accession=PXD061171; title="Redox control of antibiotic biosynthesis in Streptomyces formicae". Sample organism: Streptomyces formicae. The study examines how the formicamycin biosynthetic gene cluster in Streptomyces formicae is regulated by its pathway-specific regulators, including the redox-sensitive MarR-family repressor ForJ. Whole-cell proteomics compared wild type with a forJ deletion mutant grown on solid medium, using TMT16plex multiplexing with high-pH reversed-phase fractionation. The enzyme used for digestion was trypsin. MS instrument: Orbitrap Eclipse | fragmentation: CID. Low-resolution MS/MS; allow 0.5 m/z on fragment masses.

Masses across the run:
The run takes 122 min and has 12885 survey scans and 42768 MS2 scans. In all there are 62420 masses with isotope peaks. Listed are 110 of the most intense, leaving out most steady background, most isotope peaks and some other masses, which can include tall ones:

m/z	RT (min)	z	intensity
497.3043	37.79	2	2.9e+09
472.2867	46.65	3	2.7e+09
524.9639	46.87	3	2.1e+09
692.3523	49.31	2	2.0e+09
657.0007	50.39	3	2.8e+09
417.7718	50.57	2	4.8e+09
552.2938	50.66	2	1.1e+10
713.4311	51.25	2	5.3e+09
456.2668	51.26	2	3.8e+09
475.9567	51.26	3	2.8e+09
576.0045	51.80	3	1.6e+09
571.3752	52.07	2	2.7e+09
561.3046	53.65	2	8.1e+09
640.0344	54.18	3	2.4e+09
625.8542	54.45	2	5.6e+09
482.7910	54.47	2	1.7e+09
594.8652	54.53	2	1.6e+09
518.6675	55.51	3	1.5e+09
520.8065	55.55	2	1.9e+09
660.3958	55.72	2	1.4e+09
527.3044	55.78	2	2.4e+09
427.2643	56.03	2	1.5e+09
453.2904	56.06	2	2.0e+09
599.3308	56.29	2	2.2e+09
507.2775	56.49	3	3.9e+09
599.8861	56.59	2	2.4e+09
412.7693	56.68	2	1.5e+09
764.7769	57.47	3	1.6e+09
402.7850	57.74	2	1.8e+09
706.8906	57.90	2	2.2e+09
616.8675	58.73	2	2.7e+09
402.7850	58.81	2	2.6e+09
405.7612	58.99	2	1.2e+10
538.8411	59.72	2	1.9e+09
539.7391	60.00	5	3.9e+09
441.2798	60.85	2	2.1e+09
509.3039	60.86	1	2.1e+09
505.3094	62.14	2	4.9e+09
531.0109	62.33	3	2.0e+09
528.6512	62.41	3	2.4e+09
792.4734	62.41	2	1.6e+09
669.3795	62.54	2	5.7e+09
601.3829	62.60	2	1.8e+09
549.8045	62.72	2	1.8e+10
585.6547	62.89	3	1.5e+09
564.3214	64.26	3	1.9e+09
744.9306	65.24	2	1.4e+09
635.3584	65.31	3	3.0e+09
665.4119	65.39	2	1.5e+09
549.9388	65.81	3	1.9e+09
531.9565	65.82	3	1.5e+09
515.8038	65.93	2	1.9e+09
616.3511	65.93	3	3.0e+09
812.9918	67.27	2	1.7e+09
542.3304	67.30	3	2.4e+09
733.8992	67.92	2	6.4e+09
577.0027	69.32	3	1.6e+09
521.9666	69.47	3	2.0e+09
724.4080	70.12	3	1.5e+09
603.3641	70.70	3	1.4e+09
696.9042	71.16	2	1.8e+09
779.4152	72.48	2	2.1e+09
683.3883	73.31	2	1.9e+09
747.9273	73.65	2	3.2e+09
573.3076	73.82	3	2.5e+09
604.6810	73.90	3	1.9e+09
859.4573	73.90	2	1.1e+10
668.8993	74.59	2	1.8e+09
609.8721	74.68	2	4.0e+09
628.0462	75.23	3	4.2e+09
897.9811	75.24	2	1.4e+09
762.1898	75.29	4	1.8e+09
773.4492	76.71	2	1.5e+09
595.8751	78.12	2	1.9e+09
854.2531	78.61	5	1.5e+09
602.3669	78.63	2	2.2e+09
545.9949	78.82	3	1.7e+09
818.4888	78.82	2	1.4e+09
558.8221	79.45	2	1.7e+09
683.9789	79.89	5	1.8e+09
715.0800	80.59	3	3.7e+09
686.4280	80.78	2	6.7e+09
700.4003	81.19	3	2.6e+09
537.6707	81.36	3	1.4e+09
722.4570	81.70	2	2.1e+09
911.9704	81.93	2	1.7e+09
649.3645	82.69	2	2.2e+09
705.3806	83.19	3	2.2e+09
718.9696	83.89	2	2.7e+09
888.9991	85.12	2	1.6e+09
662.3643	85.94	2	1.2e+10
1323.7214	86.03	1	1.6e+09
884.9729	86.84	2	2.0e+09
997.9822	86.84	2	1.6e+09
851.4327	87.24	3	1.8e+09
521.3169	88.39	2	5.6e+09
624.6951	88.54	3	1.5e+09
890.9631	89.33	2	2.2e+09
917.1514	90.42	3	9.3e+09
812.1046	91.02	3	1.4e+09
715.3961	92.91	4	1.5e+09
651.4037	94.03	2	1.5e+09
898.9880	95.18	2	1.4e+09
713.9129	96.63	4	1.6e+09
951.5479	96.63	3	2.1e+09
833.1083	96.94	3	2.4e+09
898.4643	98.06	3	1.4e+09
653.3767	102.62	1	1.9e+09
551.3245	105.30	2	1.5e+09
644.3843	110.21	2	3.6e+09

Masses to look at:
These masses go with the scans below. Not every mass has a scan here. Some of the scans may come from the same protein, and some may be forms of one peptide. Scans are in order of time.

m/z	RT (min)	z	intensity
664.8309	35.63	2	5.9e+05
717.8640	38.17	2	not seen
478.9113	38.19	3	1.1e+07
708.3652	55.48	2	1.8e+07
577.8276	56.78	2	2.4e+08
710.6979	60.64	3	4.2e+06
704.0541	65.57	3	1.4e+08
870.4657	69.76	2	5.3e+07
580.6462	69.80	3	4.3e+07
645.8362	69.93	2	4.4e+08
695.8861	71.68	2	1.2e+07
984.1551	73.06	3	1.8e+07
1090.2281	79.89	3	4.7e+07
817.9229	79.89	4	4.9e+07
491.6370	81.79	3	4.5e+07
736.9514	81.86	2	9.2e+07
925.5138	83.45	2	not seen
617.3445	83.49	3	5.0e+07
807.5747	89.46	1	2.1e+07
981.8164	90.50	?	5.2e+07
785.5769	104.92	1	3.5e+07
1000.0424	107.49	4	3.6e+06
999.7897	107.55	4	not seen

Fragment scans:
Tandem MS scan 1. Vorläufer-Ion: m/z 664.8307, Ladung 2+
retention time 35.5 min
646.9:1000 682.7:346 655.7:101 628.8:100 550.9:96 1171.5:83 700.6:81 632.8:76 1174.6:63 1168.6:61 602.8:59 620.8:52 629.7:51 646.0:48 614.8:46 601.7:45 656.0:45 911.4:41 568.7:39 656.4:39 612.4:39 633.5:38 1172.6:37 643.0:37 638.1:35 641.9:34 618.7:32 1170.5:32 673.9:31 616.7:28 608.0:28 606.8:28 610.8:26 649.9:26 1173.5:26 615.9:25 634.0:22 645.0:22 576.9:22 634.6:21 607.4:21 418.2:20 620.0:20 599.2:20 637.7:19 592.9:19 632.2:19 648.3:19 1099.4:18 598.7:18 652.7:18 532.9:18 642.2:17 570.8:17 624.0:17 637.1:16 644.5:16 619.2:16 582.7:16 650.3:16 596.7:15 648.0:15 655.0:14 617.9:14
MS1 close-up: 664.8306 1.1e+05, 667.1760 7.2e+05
Interpreted peaks: none
Sequences that fit: not identified

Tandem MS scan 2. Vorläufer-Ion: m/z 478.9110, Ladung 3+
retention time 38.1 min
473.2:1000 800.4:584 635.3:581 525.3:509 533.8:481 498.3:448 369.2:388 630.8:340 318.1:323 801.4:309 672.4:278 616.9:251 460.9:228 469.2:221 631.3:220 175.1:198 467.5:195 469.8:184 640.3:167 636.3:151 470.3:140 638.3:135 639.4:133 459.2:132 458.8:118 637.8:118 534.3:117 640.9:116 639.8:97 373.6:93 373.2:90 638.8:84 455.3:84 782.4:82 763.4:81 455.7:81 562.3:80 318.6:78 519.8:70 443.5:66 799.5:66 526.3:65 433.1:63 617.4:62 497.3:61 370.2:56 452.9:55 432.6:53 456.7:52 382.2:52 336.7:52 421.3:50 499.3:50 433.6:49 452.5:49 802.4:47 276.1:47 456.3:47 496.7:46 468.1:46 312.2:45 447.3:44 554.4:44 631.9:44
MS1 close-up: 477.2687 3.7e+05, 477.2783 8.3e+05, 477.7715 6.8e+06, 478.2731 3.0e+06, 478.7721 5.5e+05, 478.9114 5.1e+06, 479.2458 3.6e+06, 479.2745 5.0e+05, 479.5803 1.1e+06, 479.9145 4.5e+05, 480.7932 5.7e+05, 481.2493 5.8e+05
Interpreted peaks: 175.1 y1 +R; 312.2 y2 +H; 369.2 y3 +G; 498.3 y4 +E; 635.3 y5 +H; 318.1 y5++; 763.4 y6 +Q; 382.2 y6++; 455.7 y7++ +F; 525.3 b2 +[+304.2071]-GY; 672.4 b3 +F; 800.4 b4 +Q; 469.2 b5++ +H; 533.8 b6++ +E; 562.3 b7++ +G; 630.8 b8++ +H; 373.2 y6-H2O++; 782.4 b4-H2O; 497.3 a2; 473.2 prec-H2O+++; 370.2 y3 iso1; 499.3 y4 iso1; 526.3 b2 iso1; 636.3 y5 iso1; 801.4 b4 iso1
Sequences that fit: {"[+304.2071]-GYFQHEGHR": "99%"}
From: DUF2252 domain-containing protein (KY5_2043, A0A291Q5P5)

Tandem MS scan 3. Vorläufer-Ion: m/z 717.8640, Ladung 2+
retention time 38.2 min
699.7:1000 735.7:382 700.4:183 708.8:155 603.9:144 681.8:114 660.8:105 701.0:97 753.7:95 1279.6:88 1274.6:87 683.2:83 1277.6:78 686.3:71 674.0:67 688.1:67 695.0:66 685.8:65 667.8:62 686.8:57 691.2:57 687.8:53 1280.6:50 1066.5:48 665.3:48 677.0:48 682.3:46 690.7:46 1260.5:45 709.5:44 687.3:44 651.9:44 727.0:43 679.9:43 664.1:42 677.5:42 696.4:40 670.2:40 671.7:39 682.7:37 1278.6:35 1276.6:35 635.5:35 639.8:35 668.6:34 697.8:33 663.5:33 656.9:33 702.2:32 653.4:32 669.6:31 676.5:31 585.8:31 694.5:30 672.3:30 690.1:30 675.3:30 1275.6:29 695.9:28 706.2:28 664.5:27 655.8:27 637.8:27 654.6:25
Interpreted peaks: 672.3 b3 +[+304.2071]-GYF; 1066.5 b6 +QHE; 1260.5 b8 +GH; 708.8 prec-H2O++
Sequences that fit: {"[+304.2071]-GYFQHEGHR": "90%"}
From: DUF2252 domain-containing protein (KY5_2043, A0A291Q5P5)

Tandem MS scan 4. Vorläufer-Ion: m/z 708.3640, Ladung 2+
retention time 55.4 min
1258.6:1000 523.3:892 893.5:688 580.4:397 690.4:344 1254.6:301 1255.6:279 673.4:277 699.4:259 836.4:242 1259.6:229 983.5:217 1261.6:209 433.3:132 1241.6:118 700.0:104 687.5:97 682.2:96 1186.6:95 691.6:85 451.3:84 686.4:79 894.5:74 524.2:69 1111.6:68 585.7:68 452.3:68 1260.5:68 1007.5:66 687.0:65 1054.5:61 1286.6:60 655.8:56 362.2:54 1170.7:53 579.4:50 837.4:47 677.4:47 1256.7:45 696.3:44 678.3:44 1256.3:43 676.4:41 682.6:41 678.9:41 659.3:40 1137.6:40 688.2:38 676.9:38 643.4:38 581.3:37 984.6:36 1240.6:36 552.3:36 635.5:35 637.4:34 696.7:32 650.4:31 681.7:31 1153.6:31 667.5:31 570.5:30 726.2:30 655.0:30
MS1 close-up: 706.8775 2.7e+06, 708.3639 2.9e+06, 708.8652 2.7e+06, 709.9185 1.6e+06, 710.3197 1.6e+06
Interpreted peaks: 523.3 y4; 836.4 y7 +PTD; 983.5 y8 +F; 1054.5 y9 +A; 433.3 b2 +[+304.2071]-GA; 580.4 b3 +F; 677.4 b4 +P; 893.5 b6 +TD; 1007.5 b7 +N; 1170.7 b8 +Y; 1241.6 b9 +A; 659.3 b4-H2O; 1153.6 b8-NH3; 552.3 a3; 699.4 prec-H2O++; 524.2 y4 iso1; 581.3 b3 iso1; 837.4 y7 iso1; 894.5 b6 iso1; 984.6 y8 iso1
Sequences that fit: {"[+304.2071]-GAFPTDNYAR": "99%"}
From: Ferritin-like domain-containing protein (KY5_6707c, A0A291QJV9)

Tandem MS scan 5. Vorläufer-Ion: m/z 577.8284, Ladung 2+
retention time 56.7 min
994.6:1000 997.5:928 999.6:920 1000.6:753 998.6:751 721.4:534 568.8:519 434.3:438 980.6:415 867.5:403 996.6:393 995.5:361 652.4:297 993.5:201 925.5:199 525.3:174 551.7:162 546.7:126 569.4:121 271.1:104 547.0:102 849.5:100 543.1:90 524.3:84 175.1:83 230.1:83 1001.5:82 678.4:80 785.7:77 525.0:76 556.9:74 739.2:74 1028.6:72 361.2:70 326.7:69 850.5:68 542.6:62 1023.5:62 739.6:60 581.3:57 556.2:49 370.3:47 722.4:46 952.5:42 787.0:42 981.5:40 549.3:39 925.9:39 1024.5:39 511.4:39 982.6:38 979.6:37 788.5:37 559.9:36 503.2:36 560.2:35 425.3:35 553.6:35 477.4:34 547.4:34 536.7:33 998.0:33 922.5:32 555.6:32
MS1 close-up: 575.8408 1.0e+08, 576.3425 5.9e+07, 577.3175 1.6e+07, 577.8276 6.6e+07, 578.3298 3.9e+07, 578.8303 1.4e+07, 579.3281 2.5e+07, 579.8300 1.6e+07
Interpreted peaks: 175.1 y1 +R; 721.4 y6; 361.2 y6++; 434.3 b1 +[+304.2071]-E; 581.3 b2 +F; 652.4 b3 +A; 867.5 b5 +SQ; 980.6 b6 +L; 271.1 y2-NH3; 849.5 b5-H2O; 568.8 prec-H2O++; 722.4 y6 iso1; 981.5 b6 iso1
Sequences that fit: {"[+304.2071]-EFASQLR": "95%"}
From: HTH cro/C1-type domain-containing protein (KY5_4912, A0A291QDP2)

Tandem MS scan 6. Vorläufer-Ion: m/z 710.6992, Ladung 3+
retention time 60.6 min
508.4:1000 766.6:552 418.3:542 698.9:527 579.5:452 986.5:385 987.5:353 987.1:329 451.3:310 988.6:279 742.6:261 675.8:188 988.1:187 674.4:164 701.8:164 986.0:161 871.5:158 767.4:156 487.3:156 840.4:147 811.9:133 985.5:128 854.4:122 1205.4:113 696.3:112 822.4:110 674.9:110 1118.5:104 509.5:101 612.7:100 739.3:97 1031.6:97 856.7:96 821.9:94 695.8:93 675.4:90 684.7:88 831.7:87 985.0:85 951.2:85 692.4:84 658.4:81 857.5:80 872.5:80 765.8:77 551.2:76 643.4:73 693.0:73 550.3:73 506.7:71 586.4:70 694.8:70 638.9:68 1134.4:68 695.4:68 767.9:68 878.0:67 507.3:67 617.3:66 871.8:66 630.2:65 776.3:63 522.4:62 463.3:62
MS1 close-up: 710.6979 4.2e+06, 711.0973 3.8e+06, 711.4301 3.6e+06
Interpreted peaks: 451.3 y1 +K[+304.2071]; 508.4 y2 +G; 579.5 y3 +A; 739.3 y4 +C[+57.0215]; 854.4 y5 +D; 506.7 y7++ +GT; 550.3 y8++ +S; 694.8 y10++ +EC[+57.0215]; 418.3 b1 +[+304.2071]-L; 586.4 b3 +PA; 643.4 b4 +G; 742.6 b5 +V; 871.5 b6 +E; 1031.6 b7 +C[+57.0215]; 1118.5 b8 +S; 638.9 b10++ +GT; 696.3 b11++ +D; 776.3 b12++ +C[+57.0215]; 811.9 b13++ +A; 840.4 b14++ +G; 487.3 a2; 509.5 y2 iso1
Sequences that fit: {"[+304.2071]-LPAGVEC[+57.0215]SGTDC[+57.0215]AGK[+304.2071]": "99%"}
From: HTH cro/C1-type domain-containing protein (KY5_4912, A0A291QDP2)

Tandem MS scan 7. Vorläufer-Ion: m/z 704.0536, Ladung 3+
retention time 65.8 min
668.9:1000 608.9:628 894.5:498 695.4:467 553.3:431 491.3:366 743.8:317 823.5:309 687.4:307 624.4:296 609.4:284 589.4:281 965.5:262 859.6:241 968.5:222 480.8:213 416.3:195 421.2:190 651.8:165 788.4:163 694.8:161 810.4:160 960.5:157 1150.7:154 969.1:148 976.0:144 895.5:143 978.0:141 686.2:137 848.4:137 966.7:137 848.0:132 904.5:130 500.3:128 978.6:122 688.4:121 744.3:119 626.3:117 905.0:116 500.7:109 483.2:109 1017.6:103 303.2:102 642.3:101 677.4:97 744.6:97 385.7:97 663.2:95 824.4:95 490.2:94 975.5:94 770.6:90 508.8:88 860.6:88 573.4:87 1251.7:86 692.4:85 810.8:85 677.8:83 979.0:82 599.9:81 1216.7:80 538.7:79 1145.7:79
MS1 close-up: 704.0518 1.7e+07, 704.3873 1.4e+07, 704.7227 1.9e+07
Interpreted peaks: 303.2 y2 +QR; 416.3 y3 +L; 553.3 y4 +H; 624.4 y5 +A; 695.4 y6 +A; 823.5 y7 +Q; 894.5 y8 +A; 965.5 y9 +A; 483.2 y9++; 1150.7 y11 +GQ; 1251.7 y12 +T; 626.3 y12++; 810.4 y16++; 491.3 b1 +[+304.2071]-W; 687.4 b3 +PV; 788.4 b4 +T; 859.6 b5 +A; 960.5 b6 +T; 1017.6 b7 +G; 1145.7 b8 +Q; 573.4 b8++; 1216.7 b9 +A; 608.9 b9++; 743.8 b12++ +AQA; 848.4 b14++ +AH; 904.5 b15++ +L; 968.5 b16++ +Q; 677.4 y6-H2O; 599.9 b9-H2O++; 770.6 b13-H2O++ or b4-H2O; 688.4 b3 iso1; 824.4 y7 iso1; 860.6 b5 iso1; 895.5 y8 iso1; 966.7 y9 iso1
Sequences that fit: {"[+304.2071]-WPVTATGQAAQAAHLQR": "99%"}
From: Homogentisate 1,2-dioxygenase (hmgA, A0A291Q4I3)

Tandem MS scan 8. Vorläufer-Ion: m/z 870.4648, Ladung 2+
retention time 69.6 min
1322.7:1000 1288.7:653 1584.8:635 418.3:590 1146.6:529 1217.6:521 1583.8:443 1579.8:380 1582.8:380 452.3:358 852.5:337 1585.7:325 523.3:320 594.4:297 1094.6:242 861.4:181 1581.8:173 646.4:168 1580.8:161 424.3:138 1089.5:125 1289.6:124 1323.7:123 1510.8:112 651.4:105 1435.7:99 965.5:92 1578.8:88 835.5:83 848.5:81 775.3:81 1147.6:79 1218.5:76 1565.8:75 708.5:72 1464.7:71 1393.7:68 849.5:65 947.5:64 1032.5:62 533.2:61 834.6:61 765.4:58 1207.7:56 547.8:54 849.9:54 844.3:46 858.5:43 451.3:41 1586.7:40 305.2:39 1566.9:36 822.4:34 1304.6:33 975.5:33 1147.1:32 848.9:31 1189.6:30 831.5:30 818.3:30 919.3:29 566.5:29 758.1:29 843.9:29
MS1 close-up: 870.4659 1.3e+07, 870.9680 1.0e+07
Interpreted peaks: 418.3 y4; 533.2 y5 +D; 646.4 y6 +L; 775.3 y7 +E; 975.5 y9 +SI; 1032.5 y10 +G; 1089.5 y11 +G; 1146.6 y12 +G; 1217.6 y13 +A; 1288.7 y14 +A; 452.3 b1 +[+304.2071]-F; 523.3 b2 +A; 594.4 b3 +A; 651.4 b4 +G; 708.5 b5 +G; 765.4 b6 +G; 852.5 b7 +S; 965.5 b8 +I; 1094.6 b9 +E; 1207.7 b10 +L; 1322.7 b11 +D; 1393.7 b12 +A; 1464.7 b13 +A; 1565.8 b14 +T; 834.6 b7-H2O; 835.5 b7-NH3; 947.5 b8-H2O; 1189.6 b10-H2O; 1304.6 b11-H2O; 424.3 a1; 566.5 a3; 861.4 prec-H2O++; 1218.5 y13 iso1; 1289.6 y14 iso1; 1323.7 b11 iso1; 1566.9 b14 iso1
Sequences that fit: {"[+304.2071]-FAAGGGSIELDAATR": "99%"}
From: DUF2252 domain-containing protein (KY5_2043, A0A291Q5P5)

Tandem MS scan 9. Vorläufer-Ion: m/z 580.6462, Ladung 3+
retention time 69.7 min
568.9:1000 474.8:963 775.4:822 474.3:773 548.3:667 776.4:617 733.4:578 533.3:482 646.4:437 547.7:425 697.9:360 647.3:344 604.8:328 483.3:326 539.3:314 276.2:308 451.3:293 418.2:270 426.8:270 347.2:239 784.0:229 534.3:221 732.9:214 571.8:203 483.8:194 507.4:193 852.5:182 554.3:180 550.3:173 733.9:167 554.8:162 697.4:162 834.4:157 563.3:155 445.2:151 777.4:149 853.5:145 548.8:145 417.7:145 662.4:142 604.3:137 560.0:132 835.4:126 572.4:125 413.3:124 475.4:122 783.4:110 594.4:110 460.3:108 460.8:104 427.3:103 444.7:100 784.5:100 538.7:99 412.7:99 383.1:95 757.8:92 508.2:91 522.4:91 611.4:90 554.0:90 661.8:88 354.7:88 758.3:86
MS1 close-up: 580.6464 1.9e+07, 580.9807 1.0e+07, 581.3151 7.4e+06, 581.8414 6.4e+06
The same neutral mass as scan 8, in a different charge state and at about the same time. Recurring here: that scan's b3, b7, y4, y5, y6 and y7.
Interpreted peaks: 276.2 y2 +TR; 347.2 y3 +A; 418.2 y4 +A; 533.3 y5 +D; 646.4 y6 +L; 775.4 y7 +E; 444.7 y8++ +I; 594.4 b3 +[+304.2071]-FAA; 852.5 b7; 426.8 b7++; 483.3 b8++ +I; 548.3 b9++ +E; 604.8 b10++ +L; 661.8 b11++ +D; 697.4 b12++ +A; 733.4 b13++ +A; 783.4 b14++ +T; 834.4 b7-H2O; 474.3 b8-H2O++; 534.3 y5 iso1
Sequences that fit: {"[+304.2071]-FAAGGGSIELDAATR": "99%"}
From: DUF2252 domain-containing protein (KY5_2043, A0A291Q5P5)

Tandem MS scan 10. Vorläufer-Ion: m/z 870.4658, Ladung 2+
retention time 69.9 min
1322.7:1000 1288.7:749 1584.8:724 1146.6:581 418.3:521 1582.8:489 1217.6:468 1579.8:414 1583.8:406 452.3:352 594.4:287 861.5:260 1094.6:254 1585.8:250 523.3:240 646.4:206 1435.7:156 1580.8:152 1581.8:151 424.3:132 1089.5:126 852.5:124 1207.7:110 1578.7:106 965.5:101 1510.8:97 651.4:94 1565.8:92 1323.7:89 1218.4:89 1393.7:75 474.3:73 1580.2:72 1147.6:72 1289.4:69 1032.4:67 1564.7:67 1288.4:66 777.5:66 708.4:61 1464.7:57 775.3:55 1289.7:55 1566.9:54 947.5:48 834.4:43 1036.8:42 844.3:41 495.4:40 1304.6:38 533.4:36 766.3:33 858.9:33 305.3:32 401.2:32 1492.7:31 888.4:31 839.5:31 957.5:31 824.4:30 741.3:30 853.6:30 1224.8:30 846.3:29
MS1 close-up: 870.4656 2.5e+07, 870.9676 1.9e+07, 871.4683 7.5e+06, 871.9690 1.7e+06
The same neutral mass as scan 9, in a different charge state and at about the same time. Shared peaks include scan 9's b3, b7, y4, y5, y6 and y7.
Interpreted peaks: 418.3 y4; 533.4 y5 +D; 646.4 y6 +L; 775.3 y7 +E; 888.4 y8 +I; 1032.4 y10 +GS; 1089.5 y11 +G; 1146.6 y12 +G; 1217.6 y13 +A; 1288.7 y14 +A; 452.3 b1 +[+304.2071]-F; 523.3 b2 +A; 594.4 b3 +A; 651.4 b4 +G; 708.4 b5 +G; 852.5 b7 +GS; 965.5 b8 +I; 1094.6 b9 +E; 1207.7 b10 +L; 1322.7 b11 +D; 1393.7 b12 +A; 1464.7 b13 +A; 1565.8 b14 +T; 401.2 y4-NH3; 957.5 y9-H2O; 834.4 b7-H2O; 947.5 b8-H2O; 1304.6 b11-H2O; 424.3 a1; 495.4 a2; 824.4 a7; 861.5 prec-H2O++; 853.6 b7 iso1; 1147.6 y12 iso1; 1323.7 b11 iso1; 1566.9 b14 iso1
Sequences that fit: {"[+304.2071]-FAAGGGSIELDAATR": "99%"}
From: DUF2252 domain-containing protein (KY5_2043, A0A291Q5P5)

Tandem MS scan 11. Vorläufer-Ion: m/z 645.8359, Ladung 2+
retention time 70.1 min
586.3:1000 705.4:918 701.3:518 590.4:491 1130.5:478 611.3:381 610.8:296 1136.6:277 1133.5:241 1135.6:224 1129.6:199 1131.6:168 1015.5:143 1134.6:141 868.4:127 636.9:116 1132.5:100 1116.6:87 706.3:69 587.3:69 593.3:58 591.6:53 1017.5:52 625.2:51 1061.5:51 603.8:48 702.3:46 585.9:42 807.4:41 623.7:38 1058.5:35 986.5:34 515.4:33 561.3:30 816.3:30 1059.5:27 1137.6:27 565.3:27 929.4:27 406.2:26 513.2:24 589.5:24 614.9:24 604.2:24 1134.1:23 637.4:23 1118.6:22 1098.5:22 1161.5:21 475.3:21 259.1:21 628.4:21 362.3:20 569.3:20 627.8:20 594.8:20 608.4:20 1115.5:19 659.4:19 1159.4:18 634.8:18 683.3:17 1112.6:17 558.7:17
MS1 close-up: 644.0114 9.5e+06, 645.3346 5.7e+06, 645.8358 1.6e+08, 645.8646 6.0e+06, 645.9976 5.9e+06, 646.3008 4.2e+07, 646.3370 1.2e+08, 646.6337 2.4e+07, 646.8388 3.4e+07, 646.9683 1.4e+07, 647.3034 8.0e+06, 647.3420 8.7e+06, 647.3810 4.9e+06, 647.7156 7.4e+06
Interpreted peaks: 586.3 y4; 701.3 y5 +D; 816.3 y6 +D; 929.4 y7 +L; 362.3 b1 +[+304.2071]-G; 475.3 b2 +L; 590.4 b3 +D; 705.4 b4 +D; 868.4 b5 +Y; 1015.5 b6 +F; 1116.6 b7 +T; 259.1 y2-NH3; 406.2 y3-NH3; 569.3 y4-NH3; 683.3 y5-H2O; 636.9 prec-H2O++; 587.3 y4 iso1; 591.6 b3 iso1; 702.3 y5 iso1; 706.3 b4 iso1
Sequences that fit: {"[+304.2071]-GLDDYFTR": "99%"}
From: Bifunctional deaminase-reductase domain protein (KY5_0220, A0A291Q165)

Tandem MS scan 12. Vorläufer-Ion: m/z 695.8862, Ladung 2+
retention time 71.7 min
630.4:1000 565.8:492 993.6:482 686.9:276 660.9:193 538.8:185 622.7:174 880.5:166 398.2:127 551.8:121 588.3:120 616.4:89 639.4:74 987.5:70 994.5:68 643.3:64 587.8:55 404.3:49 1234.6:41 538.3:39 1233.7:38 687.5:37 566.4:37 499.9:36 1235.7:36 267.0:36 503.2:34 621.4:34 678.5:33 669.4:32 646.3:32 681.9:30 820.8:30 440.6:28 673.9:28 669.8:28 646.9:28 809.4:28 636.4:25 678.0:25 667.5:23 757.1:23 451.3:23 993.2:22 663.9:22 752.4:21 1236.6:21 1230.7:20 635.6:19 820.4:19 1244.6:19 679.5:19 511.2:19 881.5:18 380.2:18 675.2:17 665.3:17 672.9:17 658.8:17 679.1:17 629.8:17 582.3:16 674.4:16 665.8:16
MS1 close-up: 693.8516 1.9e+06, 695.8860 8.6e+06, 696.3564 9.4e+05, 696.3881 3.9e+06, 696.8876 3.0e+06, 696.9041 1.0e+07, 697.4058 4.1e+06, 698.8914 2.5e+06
Interpreted peaks: 398.2 y3 +HEL; 639.4 y6 +GAL; 987.5 y10; 404.3 b1 +[+304.2071]-V; 752.4 b5; 809.4 b6 +G; 880.5 b7 +A; 993.6 b8 +L; 565.8 b9++ +H; 630.4 b10++ +E; 621.4 y6-H2O; 667.5 a4; 686.9 prec-H2O++; 881.5 b7 iso1; 994.5 b8 iso1
Sequences that fit: {"[+304.2071]-VAGYGGALHEL": "99%"}
From: Putative reductase (KY5_5288, A0A291QFL4)

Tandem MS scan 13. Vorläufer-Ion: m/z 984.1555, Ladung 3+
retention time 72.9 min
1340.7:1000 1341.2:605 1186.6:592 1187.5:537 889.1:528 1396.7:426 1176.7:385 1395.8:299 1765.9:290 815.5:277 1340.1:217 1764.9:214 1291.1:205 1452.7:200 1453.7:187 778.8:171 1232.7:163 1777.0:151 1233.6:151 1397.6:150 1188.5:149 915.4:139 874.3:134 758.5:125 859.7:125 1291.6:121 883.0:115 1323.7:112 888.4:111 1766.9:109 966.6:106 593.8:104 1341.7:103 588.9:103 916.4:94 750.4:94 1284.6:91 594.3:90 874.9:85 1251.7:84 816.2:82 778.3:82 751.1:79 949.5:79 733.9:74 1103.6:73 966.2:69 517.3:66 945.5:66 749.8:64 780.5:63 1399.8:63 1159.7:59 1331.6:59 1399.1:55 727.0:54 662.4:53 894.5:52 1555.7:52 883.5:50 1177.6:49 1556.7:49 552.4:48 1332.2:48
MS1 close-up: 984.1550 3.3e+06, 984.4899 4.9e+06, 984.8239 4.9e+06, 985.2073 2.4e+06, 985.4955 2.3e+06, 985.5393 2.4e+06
Interpreted peaks: 945.5 y9; 1186.6 y12 +PGS; 593.8 y12++; 749.8 y15++ +PSQ; 1555.7 y16 +G; 778.8 y16++; 859.7 y17++ +Y; 758.5 b4; 815.5 b5 +G; 1103.6 b8 +C[+57.0215]GA; 552.4 b8++; 1232.7 b9 +E; 1395.8 b10 +Y; 1452.7 b11 +G; 727.0 b11++; 1764.9 b14 +PSQ; 883.0 b14++; 1291.1 b23++; 1340.1 b24++ +V; 915.4 y18-H2O++; 1187.5 y12 iso1; 1233.6 b9 iso1; 1453.7 b11 iso1; 1556.7 y16 iso1; 1765.9 b14 iso1
Sequences that fit: {"[+304.2071]-LVQLGC[+57.0215]GAEYGPSQPGSSTAEDAVPR": "90%"}
From: Putative reductase (KY5_5288, A0A291QFL4)

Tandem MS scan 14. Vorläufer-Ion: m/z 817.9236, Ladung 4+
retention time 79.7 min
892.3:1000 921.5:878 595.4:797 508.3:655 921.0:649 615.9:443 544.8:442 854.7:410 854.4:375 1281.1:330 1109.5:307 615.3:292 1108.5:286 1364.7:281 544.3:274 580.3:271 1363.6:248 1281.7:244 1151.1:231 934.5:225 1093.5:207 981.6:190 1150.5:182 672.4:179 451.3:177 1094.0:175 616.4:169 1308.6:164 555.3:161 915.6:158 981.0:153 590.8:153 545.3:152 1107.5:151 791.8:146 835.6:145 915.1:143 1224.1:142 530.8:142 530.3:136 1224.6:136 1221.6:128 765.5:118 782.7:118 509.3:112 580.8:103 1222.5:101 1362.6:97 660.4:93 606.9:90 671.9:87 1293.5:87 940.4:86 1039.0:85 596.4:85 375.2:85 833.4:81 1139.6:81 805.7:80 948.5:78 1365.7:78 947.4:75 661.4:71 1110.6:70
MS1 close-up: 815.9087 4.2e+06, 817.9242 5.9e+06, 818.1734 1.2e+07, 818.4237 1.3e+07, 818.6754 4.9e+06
Interpreted peaks: 451.3 y1 +K[+304.2071]; 508.3 y2 +G; 595.4 y3 +S; 981.0 y17++; 1109.5 b8; 1308.6 b10 +AQ; 1093.5 b19++; 1150.5 b20++ +N; 1224.1 b21++ +F; 1281.1 b23++ +GG; 765.5 y5 or b4; 509.3 y2 iso1; 596.4 y3 iso1; 1110.6 b8 iso1
Sequences that fit: {"[+304.2071]-IAEFDDGGAQPGATVTHDVNFGGLSGK[+304.2071]": "90%"}
From: Chitin binding protein (KY5_0914, A0A291Q2U6)

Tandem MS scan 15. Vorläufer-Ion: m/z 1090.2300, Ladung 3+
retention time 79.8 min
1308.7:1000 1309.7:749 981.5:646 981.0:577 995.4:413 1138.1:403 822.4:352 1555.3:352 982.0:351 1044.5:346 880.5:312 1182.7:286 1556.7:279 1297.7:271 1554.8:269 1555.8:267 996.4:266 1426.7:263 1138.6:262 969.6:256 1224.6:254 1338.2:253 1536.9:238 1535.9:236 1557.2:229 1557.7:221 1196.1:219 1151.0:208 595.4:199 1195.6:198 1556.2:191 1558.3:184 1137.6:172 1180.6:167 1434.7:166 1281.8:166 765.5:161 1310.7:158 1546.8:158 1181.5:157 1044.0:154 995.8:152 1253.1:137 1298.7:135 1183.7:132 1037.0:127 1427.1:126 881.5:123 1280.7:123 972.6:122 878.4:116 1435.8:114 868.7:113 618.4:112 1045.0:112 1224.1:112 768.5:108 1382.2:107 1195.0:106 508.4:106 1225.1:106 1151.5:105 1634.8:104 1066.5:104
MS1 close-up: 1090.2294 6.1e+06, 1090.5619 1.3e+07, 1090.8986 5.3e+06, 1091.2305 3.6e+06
The same neutral mass as scan 14, at another charge and at about the same time. Shared peaks include scan 14's b10, b21++, y2, y3 and y17++.
Interpreted peaks: 508.4 y2 +GK[+304.2071]; 595.4 y3 +S; 822.4 y6 +GGL; 969.6 y7 +F; 1182.7 y9 +VN; 1297.7 y10 +D; 1434.7 y11 +H; 1535.9 y12 +T; 768.5 y12++; 868.7 y14++ +TV; 981.5 y17++ +PGA; 1138.1 y21++; 1195.6 y22++ +D; 1426.7 y26++; 618.4 b3 +[+304.2071]-IAE; 880.5 b5 +FD; 995.4 b6 +D; 1180.6 b9 +GGA; 1308.7 b10 +Q; 1044.0 b18++; 1151.0 b20++ +VN; 1224.1 b21++ +F; 1066.5 y8-NH3; 765.5 y5 or b4; 1253.1 b22++ or y23++; 1280.7 y10-NH3 or a10; 1634.8 y13 or b14; 881.5 b5 iso1; 1181.5 b9 iso1; 1183.7 y9 iso1; 1298.7 y10 iso1; 1309.7 b10 iso1; 1435.8 y11 iso1; 1536.9 y12 iso1
Sequences that fit: {"[+304.2071]-IAEFDDGGAQPGATVTHDVNFGGLSGK[+304.2071]": "99%"}
From: Chitin binding protein (KY5_0914, A0A291Q2U6)

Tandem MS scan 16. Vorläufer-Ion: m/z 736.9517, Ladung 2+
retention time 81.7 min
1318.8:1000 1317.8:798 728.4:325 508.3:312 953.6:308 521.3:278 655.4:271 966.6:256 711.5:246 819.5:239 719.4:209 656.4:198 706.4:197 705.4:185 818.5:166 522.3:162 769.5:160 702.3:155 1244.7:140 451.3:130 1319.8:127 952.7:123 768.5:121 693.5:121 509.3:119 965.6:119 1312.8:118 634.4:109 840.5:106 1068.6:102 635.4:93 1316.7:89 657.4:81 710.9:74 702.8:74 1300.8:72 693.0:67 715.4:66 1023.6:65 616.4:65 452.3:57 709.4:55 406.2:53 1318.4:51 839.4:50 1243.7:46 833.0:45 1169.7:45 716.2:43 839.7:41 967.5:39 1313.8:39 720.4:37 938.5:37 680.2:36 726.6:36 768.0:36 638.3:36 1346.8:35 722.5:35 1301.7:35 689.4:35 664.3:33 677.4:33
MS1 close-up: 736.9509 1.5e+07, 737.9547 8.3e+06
Interpreted peaks: 451.3 y1 +K[+304.2071]; 508.3 y2 +G; 655.4 y3 +F; 768.5 y4 +L; 839.4 y5 +A; 952.7 y6 +L; 406.2 b1 +[+304.2071]-T; 521.3 b2 +D; 634.4 b3 +L; 705.4 b4 +A; 818.5 b5 +L; 965.6 b6 +F; 638.3 y3-NH3; 616.4 b3-H2O; 677.4 a4; 509.3 y2 iso1
Sequences that fit: {"[+304.2071]-TDLALFGK[+304.2071]": "99%"}
From: Putative integrin-like protein (KY5_0217c, A0A291Q161)

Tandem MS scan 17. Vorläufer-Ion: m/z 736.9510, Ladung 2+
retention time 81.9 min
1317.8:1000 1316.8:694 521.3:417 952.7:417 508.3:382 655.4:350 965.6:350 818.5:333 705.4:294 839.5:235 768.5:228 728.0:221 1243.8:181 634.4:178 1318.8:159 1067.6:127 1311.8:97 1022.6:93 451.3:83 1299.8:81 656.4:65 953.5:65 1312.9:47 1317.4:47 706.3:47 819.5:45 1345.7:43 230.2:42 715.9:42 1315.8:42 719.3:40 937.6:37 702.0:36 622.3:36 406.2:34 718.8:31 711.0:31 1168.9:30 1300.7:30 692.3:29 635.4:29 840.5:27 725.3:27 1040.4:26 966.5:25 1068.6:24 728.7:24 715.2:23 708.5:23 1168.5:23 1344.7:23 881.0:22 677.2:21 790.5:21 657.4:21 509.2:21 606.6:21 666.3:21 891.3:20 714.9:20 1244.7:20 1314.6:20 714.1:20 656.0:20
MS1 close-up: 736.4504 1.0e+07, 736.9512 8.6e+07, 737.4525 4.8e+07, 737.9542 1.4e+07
The same precursor as scan 16 and at about the same time. Shared peaks include scan 16's b5, b6, y1, y2, y3, y4, y5 and y6.
Interpreted peaks: 451.3 y1 +K[+304.2071]; 508.3 y2 +G; 655.4 y3 +F; 768.5 y4 +L; 839.5 y5 +A; 952.7 y6 +L; 1067.6 y7 +D; 406.2 b1 +[+304.2071]-T; 521.3 b2 +D; 634.4 b3 +L; 705.4 b4 +A; 818.5 b5 +L; 965.6 b6 +F; 1022.6 b7 +G; 790.5 a5; 937.6 a6; 728.0 prec-H2O++; 509.2 y2 iso1; 635.4 b3 iso1; 706.3 b4 iso1; 819.5 b5 iso1; 840.5 y5 iso1; 953.5 y6 iso1; 966.5 b6 iso1; 1068.6 y7 iso1
Sequences that fit: {"[+304.2071]-TDLALFGK[+304.2071]": "99%"}
From: Putative integrin-like protein (KY5_0217c, A0A291Q161)

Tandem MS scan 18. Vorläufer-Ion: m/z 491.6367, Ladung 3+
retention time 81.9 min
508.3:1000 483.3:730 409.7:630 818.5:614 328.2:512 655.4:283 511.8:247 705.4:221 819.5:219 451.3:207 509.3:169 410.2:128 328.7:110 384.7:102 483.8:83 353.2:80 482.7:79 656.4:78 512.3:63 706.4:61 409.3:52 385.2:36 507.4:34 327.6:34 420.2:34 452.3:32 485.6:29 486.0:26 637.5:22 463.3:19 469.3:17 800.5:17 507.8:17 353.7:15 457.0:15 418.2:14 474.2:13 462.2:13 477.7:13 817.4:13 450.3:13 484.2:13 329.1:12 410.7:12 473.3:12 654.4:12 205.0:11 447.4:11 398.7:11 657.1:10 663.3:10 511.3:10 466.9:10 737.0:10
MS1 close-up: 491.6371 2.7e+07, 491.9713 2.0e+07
The same neutral mass as scan 16, in a different charge state and at about the same time. The peaks in common include scan 16's b4, b5, y1, y2 and y3.
Interpreted peaks: 451.3 y1 +K[+304.2071]; 508.3 y2 +G; 655.4 y3 +F; 328.2 y3++; 384.7 y4++ +L; 420.2 y5++ +A; 705.4 b4; 353.2 b4++; 818.5 b5 +L; 409.7 b5++; 483.3 b6++ +F; 511.8 b7++ +G; 637.5 y3-H2O; 486.0 prec-H2O+++; 452.3 y1 iso1; 509.3 y2 iso1; 656.4 y3 iso1; 706.4 b4 iso1; 819.5 b5 iso1
Sequences that fit: {"[+304.2071]-TDLALFGK[+304.2071]": "99%"}
From: Putative integrin-like protein (KY5_0217c, A0A291Q161)

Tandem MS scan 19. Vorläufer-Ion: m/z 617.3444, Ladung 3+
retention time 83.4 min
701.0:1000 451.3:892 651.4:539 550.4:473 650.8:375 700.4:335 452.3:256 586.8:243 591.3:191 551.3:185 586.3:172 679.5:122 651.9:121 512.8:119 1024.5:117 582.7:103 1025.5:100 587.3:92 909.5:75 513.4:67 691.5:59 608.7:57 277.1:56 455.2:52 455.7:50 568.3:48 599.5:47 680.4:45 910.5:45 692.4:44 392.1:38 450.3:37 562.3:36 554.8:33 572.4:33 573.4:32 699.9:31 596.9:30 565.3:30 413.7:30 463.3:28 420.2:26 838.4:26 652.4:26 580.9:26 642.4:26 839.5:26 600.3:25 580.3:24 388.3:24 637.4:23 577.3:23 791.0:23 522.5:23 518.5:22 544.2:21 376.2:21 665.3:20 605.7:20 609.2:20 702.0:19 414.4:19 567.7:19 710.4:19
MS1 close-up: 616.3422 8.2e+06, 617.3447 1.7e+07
Interpreted peaks: 451.3 y1 +K[+304.2071]; 550.4 y2 +V; 679.5 y3 +E; 413.7 y4++ +F; 580.3 y7++ +FAD; 463.3 b2 +[+304.2071]-TG; 562.3 b3 +V; 691.5 b4 +E; 838.4 b5 +F; 909.5 b6 +A; 1024.5 b7 +D; 512.8 b7++; 586.8 b8++ +F; 650.8 b9++ +E; 700.4 b10++ +V; 452.3 y1 iso1; 551.3 y2 iso1; 680.4 y3 iso1; 910.5 b6 iso1
Sequences that fit: {"[+304.2071]-TGVEFADFEVK[+304.2071]": "99%"}
From: Uncharacterized protein (KY5_7203, A0A291QKK0)

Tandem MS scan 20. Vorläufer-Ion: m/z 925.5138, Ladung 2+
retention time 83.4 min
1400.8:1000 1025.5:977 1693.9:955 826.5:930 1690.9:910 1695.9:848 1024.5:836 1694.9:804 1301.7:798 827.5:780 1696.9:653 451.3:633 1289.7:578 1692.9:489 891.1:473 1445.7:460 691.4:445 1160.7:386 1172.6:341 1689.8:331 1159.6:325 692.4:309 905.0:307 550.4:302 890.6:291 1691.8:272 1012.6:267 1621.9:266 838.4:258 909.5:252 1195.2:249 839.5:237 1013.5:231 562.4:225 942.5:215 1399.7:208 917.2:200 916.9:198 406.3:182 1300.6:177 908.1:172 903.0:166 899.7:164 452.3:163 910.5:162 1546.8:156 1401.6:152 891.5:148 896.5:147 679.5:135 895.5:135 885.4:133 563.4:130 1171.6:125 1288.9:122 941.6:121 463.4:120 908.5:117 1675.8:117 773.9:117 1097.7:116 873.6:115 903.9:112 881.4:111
Same neutral mass as scan 19, in a different charge state and at about the same time. The peaks in common include that scan's b3, b4, b5, b6, b7, y1, y2 and y3.
Interpreted peaks: 451.3 y1 +K[+304.2071]; 550.4 y2 +V; 679.5 y3 +E; 826.5 y4 +F; 941.6 y5 +D; 1012.6 y6 +A; 1159.6 y7 +F; 406.3 b1 +[+304.2071]-T; 463.4 b2 +G; 562.4 b3 +V; 691.4 b4 +E; 838.4 b5 +F; 909.5 b6 +A; 1024.5 b7 +D; 1171.6 b8 +F; 1300.6 b9 +E; 1399.7 b10 +V; 916.9 prec-H2O++; 452.3 y1 iso1; 910.5 b6 iso1
Sequences that fit: {"[+304.2071]-TGVEFADFEVK[+304.2071]": "99%"}
From: Uncharacterized protein (KY5_7203, A0A291QKK0)

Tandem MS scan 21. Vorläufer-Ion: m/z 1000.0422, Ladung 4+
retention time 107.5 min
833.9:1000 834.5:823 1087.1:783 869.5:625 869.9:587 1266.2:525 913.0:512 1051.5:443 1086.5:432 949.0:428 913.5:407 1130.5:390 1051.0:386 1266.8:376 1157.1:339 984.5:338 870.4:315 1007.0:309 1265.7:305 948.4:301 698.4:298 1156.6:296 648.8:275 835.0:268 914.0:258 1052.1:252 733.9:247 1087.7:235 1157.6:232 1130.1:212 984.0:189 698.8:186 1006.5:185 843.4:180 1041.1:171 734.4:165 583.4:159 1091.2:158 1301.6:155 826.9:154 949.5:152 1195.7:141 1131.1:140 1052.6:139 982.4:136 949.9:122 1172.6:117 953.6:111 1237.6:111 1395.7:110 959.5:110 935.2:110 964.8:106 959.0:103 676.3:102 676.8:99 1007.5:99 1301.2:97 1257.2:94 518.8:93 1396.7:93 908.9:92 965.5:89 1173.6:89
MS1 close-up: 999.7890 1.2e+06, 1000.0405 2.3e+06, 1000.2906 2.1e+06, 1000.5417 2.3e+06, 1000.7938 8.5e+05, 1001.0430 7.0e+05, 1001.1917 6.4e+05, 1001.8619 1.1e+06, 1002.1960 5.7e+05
Interpreted peaks: 843.4 y8; 1195.7 y12; 833.9 y16++; 869.5 y17++ +A; 913.0 y18++ +S; 949.0 y19++ +A; 984.5 y20++ +A; 1041.1 y21++ +L; 1091.2 y22++ +T; 1172.6 y23++ +Y; 1237.6 y24++ +E; 1265.7 y25++ +G; 1301.6 y26++ +A; 953.6 b6; 1395.7 b10; 1086.5 b18++; 1130.5 b19++ +S; 1396.7 b10 iso1
Sequences that fit: {"[+304.2071]-EGSYVITELVAGEYTLAASAPAFRPAALPVSVQASR picked at isotope +1": "90%"}
From: alpha-amylase (KY5_6796, A0A291QK14)

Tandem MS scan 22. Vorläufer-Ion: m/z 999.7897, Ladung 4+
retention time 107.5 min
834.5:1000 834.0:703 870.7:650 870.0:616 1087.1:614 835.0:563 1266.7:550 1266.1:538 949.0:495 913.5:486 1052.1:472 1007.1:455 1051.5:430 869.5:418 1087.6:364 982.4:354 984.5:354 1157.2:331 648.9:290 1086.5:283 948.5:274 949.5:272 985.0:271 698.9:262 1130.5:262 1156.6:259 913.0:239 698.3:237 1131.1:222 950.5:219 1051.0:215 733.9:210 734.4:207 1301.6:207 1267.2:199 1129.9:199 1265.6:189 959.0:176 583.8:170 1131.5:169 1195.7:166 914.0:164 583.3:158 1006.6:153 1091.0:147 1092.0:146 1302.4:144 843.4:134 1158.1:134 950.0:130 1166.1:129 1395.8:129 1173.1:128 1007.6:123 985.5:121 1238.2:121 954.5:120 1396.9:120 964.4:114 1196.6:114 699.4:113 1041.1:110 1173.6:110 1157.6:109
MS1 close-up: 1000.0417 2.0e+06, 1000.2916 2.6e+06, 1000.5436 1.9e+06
Interpreted peaks: 843.4 y8; 1195.7 y12; 834.0 y16++; 869.5 y17++ +A; 913.0 y18++ +S; 949.0 y19++ +A; 984.5 y20++ +A; 1041.1 y21++ +L; 1091.0 y22++ +T; 1173.1 y23++ +Y; 1266.1 y25++ +GE; 1301.6 y26++ +A; 1395.8 b10; 1087.1 b18++; 1196.6 y12 iso1; 1396.9 b10 iso1
Sequences that fit: {"[+304.2071]-EGSYVITELVAGEYTLAASAPAFRPAALPVSVQASR": "90%"}
From: alpha-amylase (KY5_6796, A0A291QK14)

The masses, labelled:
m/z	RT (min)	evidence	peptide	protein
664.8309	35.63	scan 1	unknown	-
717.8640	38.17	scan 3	[+304.2071]-GYFQHEGHR	DUF2252 domain-containing protein (A0A291Q5P5)
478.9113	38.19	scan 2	[+304.2071]-GYFQHEGHR	DUF2252 domain-containing protein (A0A291Q5P5)
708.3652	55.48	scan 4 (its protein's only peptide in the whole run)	[+304.2071]-GAFPTDNYAR	Ferritin-like domain-containing protein (A0A291QJV9) (rests on one peptide)
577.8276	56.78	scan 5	[+304.2071]-EFASQLR	HTH cro/C1-type domain-containing protein (A0A291QDP2)
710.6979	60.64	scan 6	[+304.2071]-LPAGVEC[+57.0215]SGTDC[+57.0215]AGK[+304.2071]	HTH cro/C1-type domain-containing protein (A0A291QDP2)
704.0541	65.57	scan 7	[+304.2071]-WPVTATGQAAQAAHLQR	hmgA
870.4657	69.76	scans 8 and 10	[+304.2071]-FAAGGGSIELDAATR	DUF2252 domain-containing protein (A0A291Q5P5)
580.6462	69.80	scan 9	[+304.2071]-FAAGGGSIELDAATR	DUF2252 domain-containing protein (A0A291Q5P5)
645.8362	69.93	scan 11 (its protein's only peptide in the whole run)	[+304.2071]-GLDDYFTR	Bifunctional deaminase-reductase domain protein (A0A291Q165) (rests on one peptide)
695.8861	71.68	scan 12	[+304.2071]-VAGYGGALHEL	Putative reductase (A0A291QFL4)
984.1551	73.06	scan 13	[+304.2071]-LVQLGC[+57.0215]GAEYGPSQPGSSTAEDAVPR	Putative reductase (A0A291QFL4)
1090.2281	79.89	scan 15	[+304.2071]-IAEFDDGGAQPGATVTHDVNFGGLSGK[+304.2071]	Chitin binding protein (A0A291Q2U6)
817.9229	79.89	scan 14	[+304.2071]-IAEFDDGGAQPGATVTHDVNFGGLSGK[+304.2071]	Chitin binding protein (A0A291Q2U6)
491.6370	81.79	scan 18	[+304.2071]-TDLALFGK[+304.2071]	Putative integrin-like protein (A0A291Q161)
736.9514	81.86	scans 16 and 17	[+304.2071]-TDLALFGK[+304.2071]	Putative integrin-like protein (A0A291Q161)
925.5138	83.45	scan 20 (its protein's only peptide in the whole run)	[+304.2071]-TGVEFADFEVK[+304.2071]	Uncharacterized protein (A0A291QKK0) (rests on one peptide)
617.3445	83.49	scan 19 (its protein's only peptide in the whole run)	[+304.2071]-TGVEFADFEVK[+304.2071]	Uncharacterized protein (A0A291QKK0) (rests on one peptide)
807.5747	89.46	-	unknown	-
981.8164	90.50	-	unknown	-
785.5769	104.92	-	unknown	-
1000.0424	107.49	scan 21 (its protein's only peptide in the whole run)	[+304.2071]-EGSYVITELVAGEYTLAASAPAFRPAALPVSVQASR picked at isotope +1	alpha-amylase (A0A291QK14) (rests on one peptide)
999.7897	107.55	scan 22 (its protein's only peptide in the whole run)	[+304.2071]-EGSYVITELVAGEYTLAASAPAFRPAALPVSVQASR	alpha-amylase (A0A291QK14) (rests on one peptide)

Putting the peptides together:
- Scans 2, 3, 8, 9 and 10: 2 peptides of DUF2252 domain-containing protein (KY5_2043, A0A291Q5P5). These scans cover residues 206-220 and 304-312 of its 442 residues.
- Scans 5 and 6: 2 peptides of HTH cro/C1-type domain-containing protein (KY5_4912, A0A291QDP2). These scans cover residues 17-23 and 269-283 of its 383 residues.
- Scans 12 and 13: 2 peptides of Putative reductase (KY5_5288, A0A291QFL4). These scans cover residues 101-126 and 239-249 of its 317 residues.